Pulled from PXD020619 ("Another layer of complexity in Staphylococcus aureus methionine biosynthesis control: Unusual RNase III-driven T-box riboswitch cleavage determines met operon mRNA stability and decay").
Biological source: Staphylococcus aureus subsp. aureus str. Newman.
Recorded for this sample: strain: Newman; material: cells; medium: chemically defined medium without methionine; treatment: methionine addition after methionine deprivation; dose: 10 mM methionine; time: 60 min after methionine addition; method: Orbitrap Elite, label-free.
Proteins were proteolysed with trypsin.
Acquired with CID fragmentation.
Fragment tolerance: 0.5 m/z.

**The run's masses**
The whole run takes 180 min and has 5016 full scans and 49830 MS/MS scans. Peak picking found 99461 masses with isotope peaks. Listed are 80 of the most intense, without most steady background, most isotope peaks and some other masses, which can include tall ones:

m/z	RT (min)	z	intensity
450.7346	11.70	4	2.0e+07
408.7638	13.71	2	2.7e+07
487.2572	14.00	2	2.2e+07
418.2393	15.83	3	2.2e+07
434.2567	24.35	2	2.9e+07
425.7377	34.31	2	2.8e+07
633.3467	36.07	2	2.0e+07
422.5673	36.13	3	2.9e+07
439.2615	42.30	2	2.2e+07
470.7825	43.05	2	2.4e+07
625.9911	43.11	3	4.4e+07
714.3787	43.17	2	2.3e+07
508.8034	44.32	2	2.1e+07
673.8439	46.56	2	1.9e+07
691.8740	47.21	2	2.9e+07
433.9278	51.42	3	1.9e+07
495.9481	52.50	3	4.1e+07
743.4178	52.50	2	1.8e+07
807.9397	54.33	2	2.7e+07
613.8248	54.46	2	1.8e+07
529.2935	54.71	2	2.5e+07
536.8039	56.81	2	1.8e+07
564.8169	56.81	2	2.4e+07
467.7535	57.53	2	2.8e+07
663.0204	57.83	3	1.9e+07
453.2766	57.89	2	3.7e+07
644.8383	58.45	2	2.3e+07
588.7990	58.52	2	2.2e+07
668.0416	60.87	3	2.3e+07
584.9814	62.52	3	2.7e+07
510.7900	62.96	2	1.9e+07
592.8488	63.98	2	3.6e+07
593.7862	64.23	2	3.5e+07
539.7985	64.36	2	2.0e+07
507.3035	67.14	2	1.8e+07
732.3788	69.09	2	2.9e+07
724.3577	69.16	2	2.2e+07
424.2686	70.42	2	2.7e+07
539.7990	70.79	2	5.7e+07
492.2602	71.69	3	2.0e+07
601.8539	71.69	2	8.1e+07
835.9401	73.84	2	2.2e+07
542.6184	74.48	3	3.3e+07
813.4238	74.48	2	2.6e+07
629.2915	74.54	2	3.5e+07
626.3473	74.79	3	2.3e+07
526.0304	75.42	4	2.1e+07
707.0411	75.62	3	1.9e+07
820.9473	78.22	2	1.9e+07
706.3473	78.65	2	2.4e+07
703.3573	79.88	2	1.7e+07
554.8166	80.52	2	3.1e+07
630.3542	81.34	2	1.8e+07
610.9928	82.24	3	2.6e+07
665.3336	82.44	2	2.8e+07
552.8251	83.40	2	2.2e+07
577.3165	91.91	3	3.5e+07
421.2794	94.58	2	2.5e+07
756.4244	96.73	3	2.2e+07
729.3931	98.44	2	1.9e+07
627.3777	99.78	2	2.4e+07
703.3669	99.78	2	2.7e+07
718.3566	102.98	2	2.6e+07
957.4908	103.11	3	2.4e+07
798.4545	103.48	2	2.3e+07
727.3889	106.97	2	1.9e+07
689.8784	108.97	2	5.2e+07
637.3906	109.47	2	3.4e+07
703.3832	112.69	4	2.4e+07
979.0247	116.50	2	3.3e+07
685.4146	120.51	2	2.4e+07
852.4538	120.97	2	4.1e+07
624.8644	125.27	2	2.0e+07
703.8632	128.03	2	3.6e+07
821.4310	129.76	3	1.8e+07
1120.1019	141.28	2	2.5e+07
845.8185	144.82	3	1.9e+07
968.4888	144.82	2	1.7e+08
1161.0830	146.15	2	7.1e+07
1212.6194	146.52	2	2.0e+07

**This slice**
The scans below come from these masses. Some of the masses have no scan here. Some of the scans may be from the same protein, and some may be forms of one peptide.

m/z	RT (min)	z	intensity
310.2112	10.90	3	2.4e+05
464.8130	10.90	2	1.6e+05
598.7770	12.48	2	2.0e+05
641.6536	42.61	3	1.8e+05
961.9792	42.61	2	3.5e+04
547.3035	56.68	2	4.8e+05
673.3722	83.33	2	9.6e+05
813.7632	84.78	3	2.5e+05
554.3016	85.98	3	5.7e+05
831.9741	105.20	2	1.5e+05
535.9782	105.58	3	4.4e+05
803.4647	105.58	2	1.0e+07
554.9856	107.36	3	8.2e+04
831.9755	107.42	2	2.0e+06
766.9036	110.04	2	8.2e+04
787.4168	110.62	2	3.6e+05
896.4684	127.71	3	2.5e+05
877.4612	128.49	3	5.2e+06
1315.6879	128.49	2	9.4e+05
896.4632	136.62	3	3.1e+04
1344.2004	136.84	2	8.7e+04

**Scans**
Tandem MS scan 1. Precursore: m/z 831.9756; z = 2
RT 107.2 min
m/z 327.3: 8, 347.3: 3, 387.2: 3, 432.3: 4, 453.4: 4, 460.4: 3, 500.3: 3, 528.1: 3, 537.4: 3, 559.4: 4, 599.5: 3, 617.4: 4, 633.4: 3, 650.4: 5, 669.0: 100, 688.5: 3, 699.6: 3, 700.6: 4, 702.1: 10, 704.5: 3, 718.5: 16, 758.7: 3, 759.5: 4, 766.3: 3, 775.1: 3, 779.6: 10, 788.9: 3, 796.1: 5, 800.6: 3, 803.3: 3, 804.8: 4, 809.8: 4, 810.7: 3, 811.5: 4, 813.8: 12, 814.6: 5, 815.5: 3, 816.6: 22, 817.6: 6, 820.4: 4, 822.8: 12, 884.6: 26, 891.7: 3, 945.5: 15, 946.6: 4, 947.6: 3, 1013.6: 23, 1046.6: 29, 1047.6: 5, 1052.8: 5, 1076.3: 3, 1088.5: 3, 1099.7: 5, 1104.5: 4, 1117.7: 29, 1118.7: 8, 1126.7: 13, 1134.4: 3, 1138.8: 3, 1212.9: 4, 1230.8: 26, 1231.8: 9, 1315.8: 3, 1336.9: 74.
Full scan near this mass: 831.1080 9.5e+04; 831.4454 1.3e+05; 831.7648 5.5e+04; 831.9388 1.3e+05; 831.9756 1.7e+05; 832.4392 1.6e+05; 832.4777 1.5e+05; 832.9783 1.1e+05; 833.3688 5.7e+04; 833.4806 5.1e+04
Fragment annotation: 327.3 = b(3); 537.4 = b(5); 559.4 = y(5); 650.4 = b(6); 669.0 = y(12)++; 718.5 = y(13)++; 775.1 = y(14)++; 779.6 = b(7); 822.8 = parent-H2O++; 884.6 = y(8); 1013.6 = y(9); 1126.7 = y(10); 1336.9 = y(12)
What it could be:
#1 (cam)-GLVPIIEPEVNINAK - 70%
#2 another sequence or form - 30%

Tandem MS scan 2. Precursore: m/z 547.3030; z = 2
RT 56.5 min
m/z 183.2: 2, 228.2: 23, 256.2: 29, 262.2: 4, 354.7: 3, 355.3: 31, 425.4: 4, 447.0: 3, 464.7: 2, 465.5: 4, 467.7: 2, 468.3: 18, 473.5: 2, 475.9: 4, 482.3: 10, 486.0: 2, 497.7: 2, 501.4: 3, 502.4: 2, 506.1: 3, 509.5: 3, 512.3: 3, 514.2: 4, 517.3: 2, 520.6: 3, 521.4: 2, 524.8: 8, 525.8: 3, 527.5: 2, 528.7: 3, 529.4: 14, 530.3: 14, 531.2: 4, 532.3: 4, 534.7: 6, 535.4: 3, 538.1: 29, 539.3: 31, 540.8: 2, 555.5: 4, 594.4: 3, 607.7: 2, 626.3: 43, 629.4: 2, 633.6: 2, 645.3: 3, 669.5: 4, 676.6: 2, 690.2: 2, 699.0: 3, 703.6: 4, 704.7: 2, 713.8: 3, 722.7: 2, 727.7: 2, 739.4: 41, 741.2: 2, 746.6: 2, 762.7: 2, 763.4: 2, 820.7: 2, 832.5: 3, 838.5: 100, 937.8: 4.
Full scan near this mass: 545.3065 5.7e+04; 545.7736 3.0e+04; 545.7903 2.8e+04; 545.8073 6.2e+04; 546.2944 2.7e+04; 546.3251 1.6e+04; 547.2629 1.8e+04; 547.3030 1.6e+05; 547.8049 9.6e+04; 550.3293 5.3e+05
Fragment annotation: 228.2 = a(2); 256.2 = b(2); 262.2 = y(2); 355.3 = b(3); 425.4 = y(3); 468.3 = b(4); 482.3 = y(4); 538.1 = parent-H2O++; 539.3 = y(5); 555.5 = b(5); 594.4 = b(6)-H2O; 626.3 = y(6); 669.5 = b(7); 739.4 = y(7); 832.5 = b(8); 838.5 = y(8)
What it could be:
#1 (cam)-VVVLSGGYSR - 70%
#2 another sequence or form - 30%

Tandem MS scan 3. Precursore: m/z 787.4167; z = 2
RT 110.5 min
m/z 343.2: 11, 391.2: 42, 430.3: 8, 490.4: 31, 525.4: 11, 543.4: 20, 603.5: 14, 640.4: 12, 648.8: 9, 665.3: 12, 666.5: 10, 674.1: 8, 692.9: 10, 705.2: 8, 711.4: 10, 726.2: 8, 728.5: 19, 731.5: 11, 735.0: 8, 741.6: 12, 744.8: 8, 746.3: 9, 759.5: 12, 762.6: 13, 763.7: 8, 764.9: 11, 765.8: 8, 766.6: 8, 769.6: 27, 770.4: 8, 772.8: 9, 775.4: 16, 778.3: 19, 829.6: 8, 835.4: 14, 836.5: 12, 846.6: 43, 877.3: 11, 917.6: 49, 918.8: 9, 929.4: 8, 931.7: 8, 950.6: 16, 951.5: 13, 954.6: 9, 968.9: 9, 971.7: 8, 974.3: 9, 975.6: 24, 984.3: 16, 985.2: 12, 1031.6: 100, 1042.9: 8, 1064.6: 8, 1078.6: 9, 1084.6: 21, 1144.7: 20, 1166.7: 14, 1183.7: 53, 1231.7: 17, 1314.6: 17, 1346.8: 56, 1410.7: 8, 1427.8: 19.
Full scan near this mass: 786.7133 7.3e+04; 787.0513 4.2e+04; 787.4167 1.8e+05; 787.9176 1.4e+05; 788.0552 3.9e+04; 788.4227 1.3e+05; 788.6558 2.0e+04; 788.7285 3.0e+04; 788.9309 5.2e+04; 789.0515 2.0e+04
Fragment annotation: 343.2 = b(3); 391.2 = y(3); 430.3 = b(4); 490.4 = y(4); 525.4 = b(5)-H2O; 543.4 = b(5); 603.5 = y(5); 640.4 = b(6)-NH3; 674.1 = y(12)++; 711.4 = b(7)-NH3; 728.5 = b(7); 731.5 = y(6); 829.6 = y(7)-NH3; 846.6 = y(7); 917.6 = y(8); 954.6 = b(9)-NH3; 971.7 = b(9); 1031.6 = y(9); 1084.6 = b(10); 1144.7 = y(10); 1166.7 = b(11)-NH3; 1183.7 = b(11); 1231.7 = y(11); 1314.6 = b(12); 1346.8 = y(12); 1410.7 = b(13)-NH3; 1427.8 = b(13)
What it could be:
#1 (cam)-GLDSLNADQLVMLK - 65%
#2 another sequence or form - 35%

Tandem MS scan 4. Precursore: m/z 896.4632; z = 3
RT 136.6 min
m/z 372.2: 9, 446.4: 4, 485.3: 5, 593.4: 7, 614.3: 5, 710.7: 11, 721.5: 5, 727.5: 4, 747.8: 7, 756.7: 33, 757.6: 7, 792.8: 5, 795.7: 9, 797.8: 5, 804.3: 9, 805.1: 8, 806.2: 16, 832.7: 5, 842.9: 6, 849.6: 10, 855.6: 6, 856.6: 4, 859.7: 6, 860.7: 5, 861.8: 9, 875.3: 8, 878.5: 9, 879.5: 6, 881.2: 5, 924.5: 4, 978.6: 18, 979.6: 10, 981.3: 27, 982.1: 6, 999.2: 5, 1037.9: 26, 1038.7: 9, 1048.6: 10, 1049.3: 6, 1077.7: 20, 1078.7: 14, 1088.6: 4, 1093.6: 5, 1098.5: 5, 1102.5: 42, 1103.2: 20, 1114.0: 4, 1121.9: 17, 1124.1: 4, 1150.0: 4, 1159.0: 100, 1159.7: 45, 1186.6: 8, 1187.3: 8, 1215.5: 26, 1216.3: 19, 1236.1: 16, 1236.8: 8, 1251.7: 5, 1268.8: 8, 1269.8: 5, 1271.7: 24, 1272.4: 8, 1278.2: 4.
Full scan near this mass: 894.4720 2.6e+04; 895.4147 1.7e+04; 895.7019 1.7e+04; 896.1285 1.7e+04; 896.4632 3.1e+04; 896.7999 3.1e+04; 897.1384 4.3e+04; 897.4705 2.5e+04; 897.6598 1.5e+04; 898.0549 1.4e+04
Fragment annotation: 372.2 = b(3); 446.4 = y(4); 485.3 = b(4); 593.4 = y(5); 614.3 = b(5); 710.7 = y(12)++; 721.5 = y(6); 727.5 = b(6); 756.7 = b(13)++; 795.7 = y(14)++; 806.2 = b(14)++; 849.6 = y(7); 855.6 = b(15)++; 859.7 = y(15)++; 978.6 = y(8); 979.6 = y(8) iso1; 981.3 = y(17)++; 1037.9 = y(18)++; 1077.7 = y(9); 1078.7 = y(9) iso1; 1098.5 = b(9); 1102.5 = y(19)++; 1121.9 = b(19)++; 1159.0 = y(20)++; 1159.7 = y(10)-NH3; 1215.5 = y(21)++; 1236.1 = b(21)++; 1268.8 = b(11); 1269.8 = b(11) iso1; 1272.4 = y(22)++
What it could be:
#1 (cam)-SNILELNEQGIKDVVEQQFEVAK - 80%
#2 another sequence or form - 20%

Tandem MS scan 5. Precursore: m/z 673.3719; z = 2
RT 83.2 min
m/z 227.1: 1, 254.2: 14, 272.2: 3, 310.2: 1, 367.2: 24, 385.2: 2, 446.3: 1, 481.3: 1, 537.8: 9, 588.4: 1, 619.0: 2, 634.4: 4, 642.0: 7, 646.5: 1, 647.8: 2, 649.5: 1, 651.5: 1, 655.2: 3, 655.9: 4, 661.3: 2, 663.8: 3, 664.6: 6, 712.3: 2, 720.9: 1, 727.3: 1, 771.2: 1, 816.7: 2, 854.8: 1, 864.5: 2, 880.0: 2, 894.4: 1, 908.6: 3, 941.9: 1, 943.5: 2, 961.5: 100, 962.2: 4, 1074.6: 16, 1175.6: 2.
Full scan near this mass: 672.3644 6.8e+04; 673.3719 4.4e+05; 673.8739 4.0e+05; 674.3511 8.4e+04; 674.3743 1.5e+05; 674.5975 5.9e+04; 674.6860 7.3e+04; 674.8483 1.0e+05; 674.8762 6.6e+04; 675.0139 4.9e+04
Fragment annotation: 254.2 = b(2)-H2O; 272.2 = b(2); 310.2 = y(2); 367.2 = b(3)-H2O; 385.2 = b(3); 537.8 = y(9)++; 634.4 = y(5); 664.6 = parent-H2O++; 712.3 = b(6); 864.5 = y(7); 961.5 = y(8); 1074.6 = y(9)
What it could be:
#1 (cam)-LTIPTEPNLYK - 85%
#2 another sequence or form - 15%

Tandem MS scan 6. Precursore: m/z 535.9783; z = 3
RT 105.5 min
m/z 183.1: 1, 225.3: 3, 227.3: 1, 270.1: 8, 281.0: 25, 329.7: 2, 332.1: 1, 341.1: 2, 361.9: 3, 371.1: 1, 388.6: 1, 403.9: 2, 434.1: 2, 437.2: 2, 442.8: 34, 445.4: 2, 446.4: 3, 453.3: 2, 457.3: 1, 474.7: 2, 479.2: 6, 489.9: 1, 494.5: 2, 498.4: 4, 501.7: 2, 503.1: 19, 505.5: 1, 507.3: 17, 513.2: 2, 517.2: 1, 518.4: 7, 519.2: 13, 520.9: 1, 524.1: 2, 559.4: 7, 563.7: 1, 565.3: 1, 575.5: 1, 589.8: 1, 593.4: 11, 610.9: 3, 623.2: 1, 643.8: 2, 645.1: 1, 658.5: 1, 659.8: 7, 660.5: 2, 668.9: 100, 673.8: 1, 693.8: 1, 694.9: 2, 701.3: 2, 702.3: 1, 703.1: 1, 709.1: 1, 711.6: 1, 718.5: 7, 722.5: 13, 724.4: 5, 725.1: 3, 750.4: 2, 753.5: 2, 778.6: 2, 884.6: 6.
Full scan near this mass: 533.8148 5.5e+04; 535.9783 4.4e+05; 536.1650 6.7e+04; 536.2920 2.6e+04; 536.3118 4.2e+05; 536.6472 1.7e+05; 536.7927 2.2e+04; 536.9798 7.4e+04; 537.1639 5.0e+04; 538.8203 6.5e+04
Fragment annotation: 270.1 = b(3); 329.7 = y(6)++; 361.9 = b(7)++; 442.8 = y(8)++; 445.4 = y(4); 474.7 = b(9)++; 498.4 = y(9)-H2O++; 507.3 = y(9)++; 559.4 = y(5); 593.4 = b(6); 668.9 = y(12)++; 718.5 = y(13)++; 722.5 = b(7); 884.6 = y(8)
What it could be:
#1 GLVPIIEPEVNINAK - 99%

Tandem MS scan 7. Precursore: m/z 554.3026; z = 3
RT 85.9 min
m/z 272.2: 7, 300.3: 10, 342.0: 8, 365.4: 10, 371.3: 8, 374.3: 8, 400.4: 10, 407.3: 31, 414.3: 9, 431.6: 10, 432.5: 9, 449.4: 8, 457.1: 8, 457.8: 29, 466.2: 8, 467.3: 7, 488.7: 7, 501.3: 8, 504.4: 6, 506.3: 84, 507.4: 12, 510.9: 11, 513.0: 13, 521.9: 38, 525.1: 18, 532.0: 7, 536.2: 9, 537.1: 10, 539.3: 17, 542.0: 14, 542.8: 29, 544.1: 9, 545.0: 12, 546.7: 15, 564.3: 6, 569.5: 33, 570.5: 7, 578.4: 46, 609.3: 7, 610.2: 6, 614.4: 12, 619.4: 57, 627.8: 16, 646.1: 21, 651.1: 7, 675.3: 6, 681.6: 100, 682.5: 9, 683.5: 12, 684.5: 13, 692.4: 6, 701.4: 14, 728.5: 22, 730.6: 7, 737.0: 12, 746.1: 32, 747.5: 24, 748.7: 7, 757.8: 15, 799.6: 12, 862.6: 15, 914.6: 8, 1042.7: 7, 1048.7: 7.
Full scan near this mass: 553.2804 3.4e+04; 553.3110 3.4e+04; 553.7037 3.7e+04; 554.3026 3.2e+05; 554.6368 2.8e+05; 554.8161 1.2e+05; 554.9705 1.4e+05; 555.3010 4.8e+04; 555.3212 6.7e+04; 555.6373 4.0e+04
Fragment annotation: 374.3 = y(6)++; 400.4 = b(8)++; 407.3 = y(3); 414.3 = b(4); 431.6 = y(7)++; 457.8 = b(9)++; 501.3 = b(5); 506.3 = y(4); 507.4 = y(4) iso1; 521.9 = b(10)++; 569.5 = b(11)-H2O++; 578.4 = b(11)++; 614.4 = b(6); 619.4 = y(5); 627.8 = b(12)++; 681.6 = y(12)++; 692.4 = b(13)-H2O++; 701.4 = b(13)++; 728.5 = b(7); 747.5 = y(6); 757.8 = b(14)++ or y(14)-H2O++; 799.6 = b(8); 862.6 = y(7); 914.6 = b(9); 1042.7 = b(10)
What it could be:
#1 KGLDSLNADQLVM(ox)LK - 99%

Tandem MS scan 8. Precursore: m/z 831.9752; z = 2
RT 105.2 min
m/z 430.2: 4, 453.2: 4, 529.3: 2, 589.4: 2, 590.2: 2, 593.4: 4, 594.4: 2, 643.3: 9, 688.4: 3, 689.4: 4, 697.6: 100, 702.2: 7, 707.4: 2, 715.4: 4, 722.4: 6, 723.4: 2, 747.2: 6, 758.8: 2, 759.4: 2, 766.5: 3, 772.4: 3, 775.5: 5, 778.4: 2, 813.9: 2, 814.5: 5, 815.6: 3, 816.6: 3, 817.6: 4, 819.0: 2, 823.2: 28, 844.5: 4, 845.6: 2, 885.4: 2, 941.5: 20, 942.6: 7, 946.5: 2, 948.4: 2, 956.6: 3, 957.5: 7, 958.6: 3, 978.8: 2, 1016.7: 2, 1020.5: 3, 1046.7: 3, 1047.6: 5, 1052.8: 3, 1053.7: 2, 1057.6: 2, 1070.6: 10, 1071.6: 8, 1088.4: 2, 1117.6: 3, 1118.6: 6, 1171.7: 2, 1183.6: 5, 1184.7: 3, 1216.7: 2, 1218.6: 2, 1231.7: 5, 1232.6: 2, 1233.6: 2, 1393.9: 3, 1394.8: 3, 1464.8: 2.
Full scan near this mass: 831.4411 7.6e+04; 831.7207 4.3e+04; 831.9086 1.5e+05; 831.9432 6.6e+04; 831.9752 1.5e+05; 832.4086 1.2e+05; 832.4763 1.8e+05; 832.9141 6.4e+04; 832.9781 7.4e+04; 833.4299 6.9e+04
Fragment annotation: none
What it could be: not identified

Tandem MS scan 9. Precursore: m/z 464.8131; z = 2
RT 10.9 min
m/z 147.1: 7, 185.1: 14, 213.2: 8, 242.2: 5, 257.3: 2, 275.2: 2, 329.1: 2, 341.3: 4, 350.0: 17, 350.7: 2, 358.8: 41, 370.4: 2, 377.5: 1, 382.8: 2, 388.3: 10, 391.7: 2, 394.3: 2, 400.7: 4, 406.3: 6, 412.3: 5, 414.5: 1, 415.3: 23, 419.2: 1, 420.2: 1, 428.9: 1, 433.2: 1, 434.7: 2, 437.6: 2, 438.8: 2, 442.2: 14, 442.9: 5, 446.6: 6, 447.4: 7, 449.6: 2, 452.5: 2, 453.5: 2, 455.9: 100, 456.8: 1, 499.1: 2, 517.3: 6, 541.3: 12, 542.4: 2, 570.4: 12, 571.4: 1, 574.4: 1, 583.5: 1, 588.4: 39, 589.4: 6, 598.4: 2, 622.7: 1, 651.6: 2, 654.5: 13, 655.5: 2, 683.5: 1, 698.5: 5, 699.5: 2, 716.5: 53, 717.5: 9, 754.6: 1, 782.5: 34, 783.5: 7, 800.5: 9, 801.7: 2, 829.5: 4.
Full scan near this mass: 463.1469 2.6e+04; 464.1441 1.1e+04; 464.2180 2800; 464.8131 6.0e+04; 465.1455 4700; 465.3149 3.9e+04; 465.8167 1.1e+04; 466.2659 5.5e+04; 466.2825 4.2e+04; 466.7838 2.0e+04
Fragment annotation: 147.1 = y(1); 185.1 = a(2); 213.2 = b(2); 341.3 = b(3); 350.0 = y(6)-H2O++; 358.8 = y(6)++; 388.3 = y(3); 391.7 = b(7)++; 406.3 = y(7)-H2O++; 412.3 = b(4); 415.3 = y(7)++; 455.9 = parent-H2O++; 517.3 = y(4); 541.3 = b(5); 542.4 = b(5) iso1; 570.4 = y(5)-H2O; 571.4 = y(5)-H2O iso1; 588.4 = y(5); 589.4 = y(5) iso1; 654.5 = b(6); 655.5 = b(6) iso1; 698.5 = y(6)-H2O; 699.5 = y(6)-H2O iso1; 716.5 = y(6); 717.5 = y(6) iso1; 782.5 = b(7); 783.5 = b(7) iso1; 829.5 = y(7)
What it could be:
#1 VLKAELKK - 99%

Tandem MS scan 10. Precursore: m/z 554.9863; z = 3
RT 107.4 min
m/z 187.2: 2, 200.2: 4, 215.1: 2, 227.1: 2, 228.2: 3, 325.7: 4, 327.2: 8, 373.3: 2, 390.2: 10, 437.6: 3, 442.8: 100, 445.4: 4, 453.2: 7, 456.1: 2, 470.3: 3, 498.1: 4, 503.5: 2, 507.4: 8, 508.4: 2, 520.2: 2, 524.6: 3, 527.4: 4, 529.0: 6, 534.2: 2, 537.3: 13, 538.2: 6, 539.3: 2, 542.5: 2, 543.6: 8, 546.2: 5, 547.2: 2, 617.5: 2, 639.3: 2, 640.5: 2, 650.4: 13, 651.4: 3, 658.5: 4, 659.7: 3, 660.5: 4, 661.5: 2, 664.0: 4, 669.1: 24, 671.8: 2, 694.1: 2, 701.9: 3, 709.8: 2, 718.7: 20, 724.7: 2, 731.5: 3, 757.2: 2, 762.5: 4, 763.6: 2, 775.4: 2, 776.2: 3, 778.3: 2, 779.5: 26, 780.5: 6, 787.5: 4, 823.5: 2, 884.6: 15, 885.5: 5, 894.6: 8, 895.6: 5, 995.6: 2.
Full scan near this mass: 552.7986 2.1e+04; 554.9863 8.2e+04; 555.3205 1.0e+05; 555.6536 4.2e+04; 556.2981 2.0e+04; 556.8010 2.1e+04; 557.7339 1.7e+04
Compared with scan 6, the neutral mass is about 57.02 Da heavier. Shared peaks include scan 6's y(4), y(8), y(8)++, y(9)++, y(12)++ and y(13)++. Moved by the same mass, divided by the ion's charge: scan 6's b(3) to 327.2, b(6) to 650.4, b(7) to 779.5, b(7)++ to 390.2, b(9)++ to 503.5.
Fragment annotation: 228.2 = b(2); 327.2 = b(3); 390.2 = b(7)++; 442.8 = y(8)++; 445.4 = y(4); 503.5 = b(9)++; 507.4 = y(9)++; 537.3 = b(5); 538.2 = b(5) iso1; 650.4 = b(6); 651.4 = b(6) iso1; 658.5 = y(6); 669.1 = y(12)++; 718.7 = y(13)++; 779.5 = b(7); 780.5 = b(7) iso1; 787.5 = y(7); 884.6 = y(8); 885.5 = y(8) iso1
What it could be:
#1 (cam)-GLVPIIEPEVNINAK - 85%
#2 another sequence or form - 15%

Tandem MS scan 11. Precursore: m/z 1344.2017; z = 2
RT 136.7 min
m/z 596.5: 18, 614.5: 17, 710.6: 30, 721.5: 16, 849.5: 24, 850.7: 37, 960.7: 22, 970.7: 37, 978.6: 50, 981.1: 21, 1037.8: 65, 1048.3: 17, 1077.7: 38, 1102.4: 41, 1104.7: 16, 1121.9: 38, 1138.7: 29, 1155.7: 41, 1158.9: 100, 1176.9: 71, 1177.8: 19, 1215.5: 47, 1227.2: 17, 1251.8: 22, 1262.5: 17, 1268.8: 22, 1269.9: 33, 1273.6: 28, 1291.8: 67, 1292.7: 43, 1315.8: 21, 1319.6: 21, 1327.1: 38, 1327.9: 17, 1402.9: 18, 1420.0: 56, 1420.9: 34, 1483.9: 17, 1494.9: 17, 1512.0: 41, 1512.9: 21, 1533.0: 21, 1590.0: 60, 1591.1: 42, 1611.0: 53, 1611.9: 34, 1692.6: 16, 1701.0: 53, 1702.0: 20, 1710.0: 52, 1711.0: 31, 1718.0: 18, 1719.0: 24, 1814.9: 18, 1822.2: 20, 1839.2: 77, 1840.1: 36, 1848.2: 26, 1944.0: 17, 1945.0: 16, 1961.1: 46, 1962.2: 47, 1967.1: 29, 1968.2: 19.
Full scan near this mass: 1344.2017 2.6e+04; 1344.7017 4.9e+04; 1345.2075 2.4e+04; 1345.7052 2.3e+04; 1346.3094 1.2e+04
Fragment annotation: 596.5 = b(5)-H2O; 614.5 = b(5); 710.6 = y(12)++ or b(6)-NH3; 721.5 = y(6); 849.5 = y(7); 960.7 = y(8)-H2O; 970.7 = b(8); 978.6 = y(8); 981.1 = y(17)++; 1037.8 = y(18)++; 1048.3 = b(18)++; 1077.7 = y(9); 1102.4 = y(19)++; 1121.9 = b(19)++; 1138.7 = b(10)-NH3; 1155.7 = b(10); 1158.9 = y(20)++; 1176.9 = y(10); 1177.8 = y(10) iso1; 1215.5 = y(21)++; 1251.8 = b(11)-NH3; 1268.8 = b(11); 1291.8 = y(11); 1292.7 = y(11) iso1; 1402.9 = y(12)-NH3; 1420.0 = y(12); 1420.9 = y(12) iso1; 1483.9 = a(13); 1494.9 = b(13)-NH3; 1512.0 = b(13); 1512.9 = b(13) iso1; 1533.0 = y(13); 1590.0 = y(14); 1591.1 = y(14) iso1; 1611.0 = b(14); 1611.9 = b(14) iso1; 1710.0 = b(15); 1711.0 = b(15) iso1; 1718.0 = y(15); 1822.2 = b(16)-NH3; 1839.2 = b(16); 1840.1 = b(16) iso1; 1961.1 = y(17); 1962.2 = y(17) iso1; 1967.1 = b(17); 1968.2 = b(17) iso1
What it could be:
#1 (cam)-SNILELNEQGIKDVVEQQFEVAK - 65%
#2 another sequence or form - 35%

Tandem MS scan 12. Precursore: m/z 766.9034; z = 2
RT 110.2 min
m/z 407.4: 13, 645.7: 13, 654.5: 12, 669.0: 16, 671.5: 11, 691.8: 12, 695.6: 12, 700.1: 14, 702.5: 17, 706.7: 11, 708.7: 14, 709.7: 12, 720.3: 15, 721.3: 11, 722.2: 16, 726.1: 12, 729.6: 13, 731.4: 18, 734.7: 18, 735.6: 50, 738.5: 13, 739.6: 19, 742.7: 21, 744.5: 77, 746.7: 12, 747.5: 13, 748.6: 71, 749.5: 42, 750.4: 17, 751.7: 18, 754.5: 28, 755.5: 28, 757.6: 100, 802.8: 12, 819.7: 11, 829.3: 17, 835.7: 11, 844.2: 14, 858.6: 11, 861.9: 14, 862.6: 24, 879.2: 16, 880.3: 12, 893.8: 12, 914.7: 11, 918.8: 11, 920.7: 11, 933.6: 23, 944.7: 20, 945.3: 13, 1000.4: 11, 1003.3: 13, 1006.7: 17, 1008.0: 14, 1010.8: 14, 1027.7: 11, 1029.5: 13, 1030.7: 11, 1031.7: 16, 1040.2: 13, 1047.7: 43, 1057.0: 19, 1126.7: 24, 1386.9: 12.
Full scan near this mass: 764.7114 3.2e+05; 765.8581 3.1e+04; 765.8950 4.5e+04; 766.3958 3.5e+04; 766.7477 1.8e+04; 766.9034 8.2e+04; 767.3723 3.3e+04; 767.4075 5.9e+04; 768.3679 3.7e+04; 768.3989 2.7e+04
Compared with scan 7, the neutral mass is about 128.09 Da lighter. The peaks in common include scan 7's y(3), y(6) and y(7). Shifted by that mass: scan 7's b(8) to 671.5 (b(7) here).
Fragment annotation: 407.4 = y(3); 654.5 = b(7)-NH3; 671.5 = b(7); 738.5 = y(13)++; 747.5 = y(6); 757.6 = parent-H2O++; 862.6 = y(7); 933.6 = y(8); 1027.7 = b(10); 1047.7 = y(9); 1126.7 = b(11); 1386.9 = b(13)
What it could be:
#1 GLDSLNADQLVM(ox)LK - 99%

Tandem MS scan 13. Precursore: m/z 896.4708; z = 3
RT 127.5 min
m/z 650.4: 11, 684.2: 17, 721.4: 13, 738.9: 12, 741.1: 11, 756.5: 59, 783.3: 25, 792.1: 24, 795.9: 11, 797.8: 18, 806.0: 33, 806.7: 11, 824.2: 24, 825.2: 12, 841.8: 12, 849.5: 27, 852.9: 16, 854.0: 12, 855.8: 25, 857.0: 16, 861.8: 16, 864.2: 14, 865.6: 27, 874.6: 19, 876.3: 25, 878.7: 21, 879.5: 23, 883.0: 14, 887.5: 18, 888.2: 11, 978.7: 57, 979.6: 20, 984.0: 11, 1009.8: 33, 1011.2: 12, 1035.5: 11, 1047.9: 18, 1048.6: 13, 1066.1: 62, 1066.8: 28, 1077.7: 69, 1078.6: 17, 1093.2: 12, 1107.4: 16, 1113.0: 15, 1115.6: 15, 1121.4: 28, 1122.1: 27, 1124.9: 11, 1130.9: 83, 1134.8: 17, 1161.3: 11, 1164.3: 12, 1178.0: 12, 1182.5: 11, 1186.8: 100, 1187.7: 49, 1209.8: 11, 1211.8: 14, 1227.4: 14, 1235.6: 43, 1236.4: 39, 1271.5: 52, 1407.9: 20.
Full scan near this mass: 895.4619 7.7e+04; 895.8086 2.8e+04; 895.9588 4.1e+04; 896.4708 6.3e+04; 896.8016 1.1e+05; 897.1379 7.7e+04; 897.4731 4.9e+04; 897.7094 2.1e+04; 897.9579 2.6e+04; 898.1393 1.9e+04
Fragment annotation: 721.4 = y(6); 756.5 = b(13)++; 795.9 = y(13)++; 806.0 = b(14)++; 824.2 = y(14)++; 849.5 = y(7); 855.8 = b(15)++; 888.2 = y(15)++; 978.7 = y(8); 979.6 = y(8) iso1; 984.0 = b(17)++; 1009.8 = y(17)++; 1066.1 = y(18)++; 1077.7 = y(9); 1078.6 = y(9) iso1; 1130.9 = y(19)++; 1211.8 = b(11); 1235.6 = b(21)++; 1271.5 = b(22)++
What it could be:
#1 SNILELNEQGIK(cam)DVVEQQFEVAK - 50%
#2 SNILELNEQGIKD(cam)VVEQQFEVAK - 25%
#3 another sequence or form - 25%

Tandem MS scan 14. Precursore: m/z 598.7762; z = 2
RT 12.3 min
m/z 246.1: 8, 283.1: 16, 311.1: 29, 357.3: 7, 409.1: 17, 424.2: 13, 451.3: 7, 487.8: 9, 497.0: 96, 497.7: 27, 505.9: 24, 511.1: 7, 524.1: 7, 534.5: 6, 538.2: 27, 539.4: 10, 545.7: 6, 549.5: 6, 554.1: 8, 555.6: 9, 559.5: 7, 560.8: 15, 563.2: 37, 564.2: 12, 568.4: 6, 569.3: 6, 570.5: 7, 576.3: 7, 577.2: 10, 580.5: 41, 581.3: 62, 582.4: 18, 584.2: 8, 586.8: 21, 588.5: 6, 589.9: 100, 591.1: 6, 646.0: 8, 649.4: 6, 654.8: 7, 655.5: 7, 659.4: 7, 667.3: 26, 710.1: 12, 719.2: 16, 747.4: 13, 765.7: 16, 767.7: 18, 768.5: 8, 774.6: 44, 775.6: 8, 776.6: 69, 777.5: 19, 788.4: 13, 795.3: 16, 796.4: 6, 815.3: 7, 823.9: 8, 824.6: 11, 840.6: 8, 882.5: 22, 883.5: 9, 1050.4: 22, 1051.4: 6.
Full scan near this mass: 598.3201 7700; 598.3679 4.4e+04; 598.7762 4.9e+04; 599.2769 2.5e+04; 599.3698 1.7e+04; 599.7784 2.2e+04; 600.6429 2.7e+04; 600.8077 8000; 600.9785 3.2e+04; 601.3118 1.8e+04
Fragment annotation: 409.1 = y(3); 505.9 = y(8)++; 538.2 = y(4); 539.4 = y(4) iso1; 563.2 = y(9)++; 589.9 = parent-H2O++; 649.4 = y(5)-H2O; 659.4 = b(6); 667.3 = y(5); 788.4 = b(7); 795.3 = y(6); 796.4 = y(6) iso1; 882.5 = y(7); 883.5 = y(7) iso1; 1050.4 = b(9); 1051.4 = b(9) iso1
What it could be:
#1 ADQSKEEFDK - 99%

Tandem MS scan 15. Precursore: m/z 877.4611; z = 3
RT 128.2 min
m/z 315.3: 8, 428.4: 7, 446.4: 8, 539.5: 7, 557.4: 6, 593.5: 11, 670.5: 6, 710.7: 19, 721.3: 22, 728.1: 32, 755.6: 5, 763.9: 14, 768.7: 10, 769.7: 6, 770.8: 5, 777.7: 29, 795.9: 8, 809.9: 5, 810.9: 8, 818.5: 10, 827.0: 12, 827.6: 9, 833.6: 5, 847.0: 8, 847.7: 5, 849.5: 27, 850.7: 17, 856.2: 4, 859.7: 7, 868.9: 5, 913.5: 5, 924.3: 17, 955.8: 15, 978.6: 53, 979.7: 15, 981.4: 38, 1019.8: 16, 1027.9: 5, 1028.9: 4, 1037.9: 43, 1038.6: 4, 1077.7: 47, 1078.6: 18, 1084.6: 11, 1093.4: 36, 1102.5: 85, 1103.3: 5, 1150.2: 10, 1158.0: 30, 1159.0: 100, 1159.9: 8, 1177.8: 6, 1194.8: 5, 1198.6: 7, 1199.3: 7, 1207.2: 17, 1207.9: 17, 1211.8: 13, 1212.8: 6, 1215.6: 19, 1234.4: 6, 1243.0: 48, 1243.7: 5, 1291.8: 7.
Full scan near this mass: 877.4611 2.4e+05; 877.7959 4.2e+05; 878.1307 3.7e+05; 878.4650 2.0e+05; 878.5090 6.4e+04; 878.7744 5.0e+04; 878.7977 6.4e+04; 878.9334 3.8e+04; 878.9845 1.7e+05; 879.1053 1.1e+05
Fragment annotation: 315.3 = b(3); 446.4 = y(4); 557.4 = b(5); 593.5 = y(5); 710.7 = y(12)++; 721.3 = y(6); 728.1 = b(13)++; 768.7 = b(14)-H2O++; 777.7 = b(14)++; 827.0 = b(15)++; 849.5 = y(7); 859.7 = y(15)++; 913.5 = b(8); 924.3 = y(16)++; 955.8 = b(17)++; 978.6 = y(8); 979.7 = y(8) iso1; 981.4 = y(17)++; 1019.8 = b(18)++; 1037.9 = y(18)++; 1077.7 = y(9); 1078.6 = y(9) iso1; 1093.4 = b(19)++; 1102.5 = y(19)++; 1158.0 = b(20)++; 1159.0 = y(20)++; 1207.2 = b(21)++; 1211.8 = b(11); 1212.8 = b(11) iso1; 1215.6 = y(21)++; 1243.0 = b(22)++; 1291.8 = y(11)
What it could be:
#1 SNILELNEQGIKDVVEQQFEVAK - 99%

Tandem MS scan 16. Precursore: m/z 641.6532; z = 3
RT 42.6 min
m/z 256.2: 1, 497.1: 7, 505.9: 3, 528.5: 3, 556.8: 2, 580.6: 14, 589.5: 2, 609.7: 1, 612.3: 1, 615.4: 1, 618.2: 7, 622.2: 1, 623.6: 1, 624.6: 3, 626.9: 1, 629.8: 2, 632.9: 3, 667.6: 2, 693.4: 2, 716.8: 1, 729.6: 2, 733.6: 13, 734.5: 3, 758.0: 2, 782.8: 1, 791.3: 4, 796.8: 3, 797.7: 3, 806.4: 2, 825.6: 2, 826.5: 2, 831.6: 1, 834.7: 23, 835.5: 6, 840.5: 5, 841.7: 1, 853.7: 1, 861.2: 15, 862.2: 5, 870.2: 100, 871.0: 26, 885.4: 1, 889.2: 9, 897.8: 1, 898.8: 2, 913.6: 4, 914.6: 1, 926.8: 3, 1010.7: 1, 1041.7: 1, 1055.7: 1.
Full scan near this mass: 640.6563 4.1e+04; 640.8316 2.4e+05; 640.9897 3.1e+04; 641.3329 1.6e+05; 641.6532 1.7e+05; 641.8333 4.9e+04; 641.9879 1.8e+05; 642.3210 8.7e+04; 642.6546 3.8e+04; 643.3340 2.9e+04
Fragment annotation: 580.6 = y(15)+++; 618.2 = y(16)+++; 733.6 = y(12)++; 834.7 = y(14)++; 861.2 = y(15)-H2O++ or y(15)-NH3++; 870.2 = y(15)++; 889.2 = b(16)++; 913.6 = b(9); 914.6 = b(9) iso1; 926.8 = y(16)++
What it could be:
#1 ALASDLRADQSKEEFDK - 99%

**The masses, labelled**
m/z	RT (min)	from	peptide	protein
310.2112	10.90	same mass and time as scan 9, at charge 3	VLKAELKK	fda
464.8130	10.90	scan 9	VLKAELKK	fda
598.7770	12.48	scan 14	ADQSKEEFDK	fda
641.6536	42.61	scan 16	ALASDLRADQSKEEFDK	fda
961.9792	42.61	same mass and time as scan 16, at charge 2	ALASDLRADQSKEEFDK	fda
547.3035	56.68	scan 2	(cam)-VVVLSGGYSR (uncertain)	fda, if the peptide is right
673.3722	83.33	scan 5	(cam)-LTIPTEPNLYK	fda
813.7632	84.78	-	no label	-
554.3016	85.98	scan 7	KGLDSLNADQLVM(ox)LK	fda
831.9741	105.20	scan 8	no label	-
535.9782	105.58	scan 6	GLVPIIEPEVNINAK	fda
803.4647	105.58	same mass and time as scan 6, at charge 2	GLVPIIEPEVNINAK	fda
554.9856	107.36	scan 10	(cam)-GLVPIIEPEVNINAK	fda
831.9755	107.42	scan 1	(cam)-GLVPIIEPEVNINAK (uncertain)	fda, if the peptide is right
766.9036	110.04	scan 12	GLDSLNADQLVM(ox)LK	fda
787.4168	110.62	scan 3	(cam)-GLDSLNADQLVMLK (uncertain)	fda, if the peptide is right
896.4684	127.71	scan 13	SNILELNEQGIK(cam)DVVEQQFEVAK (only a guess)	fda, if the peptide is right
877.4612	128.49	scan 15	SNILELNEQGIKDVVEQQFEVAK	fda
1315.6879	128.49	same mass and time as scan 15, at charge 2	SNILELNEQGIKDVVEQQFEVAK	fda
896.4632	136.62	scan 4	(cam)-SNILELNEQGIKDVVEQQFEVAK (uncertain)	fda, if the peptide is right
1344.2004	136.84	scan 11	(cam)-SNILELNEQGIKDVVEQQFEVAK (uncertain)	fda, if the peptide is right

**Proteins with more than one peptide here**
- Scans 5, 6, 7, 9, 10, 12, 14, 15 and 16: 8 peptides of Fructose-bisphosphate aldolase class 1 (fda, A6QK93). These scans cover residues 141-163, 169-183, 191-223 and 263-279 of its 296 residues. Scans 1, 2, 3, 4, 11 and 13 may belong here too.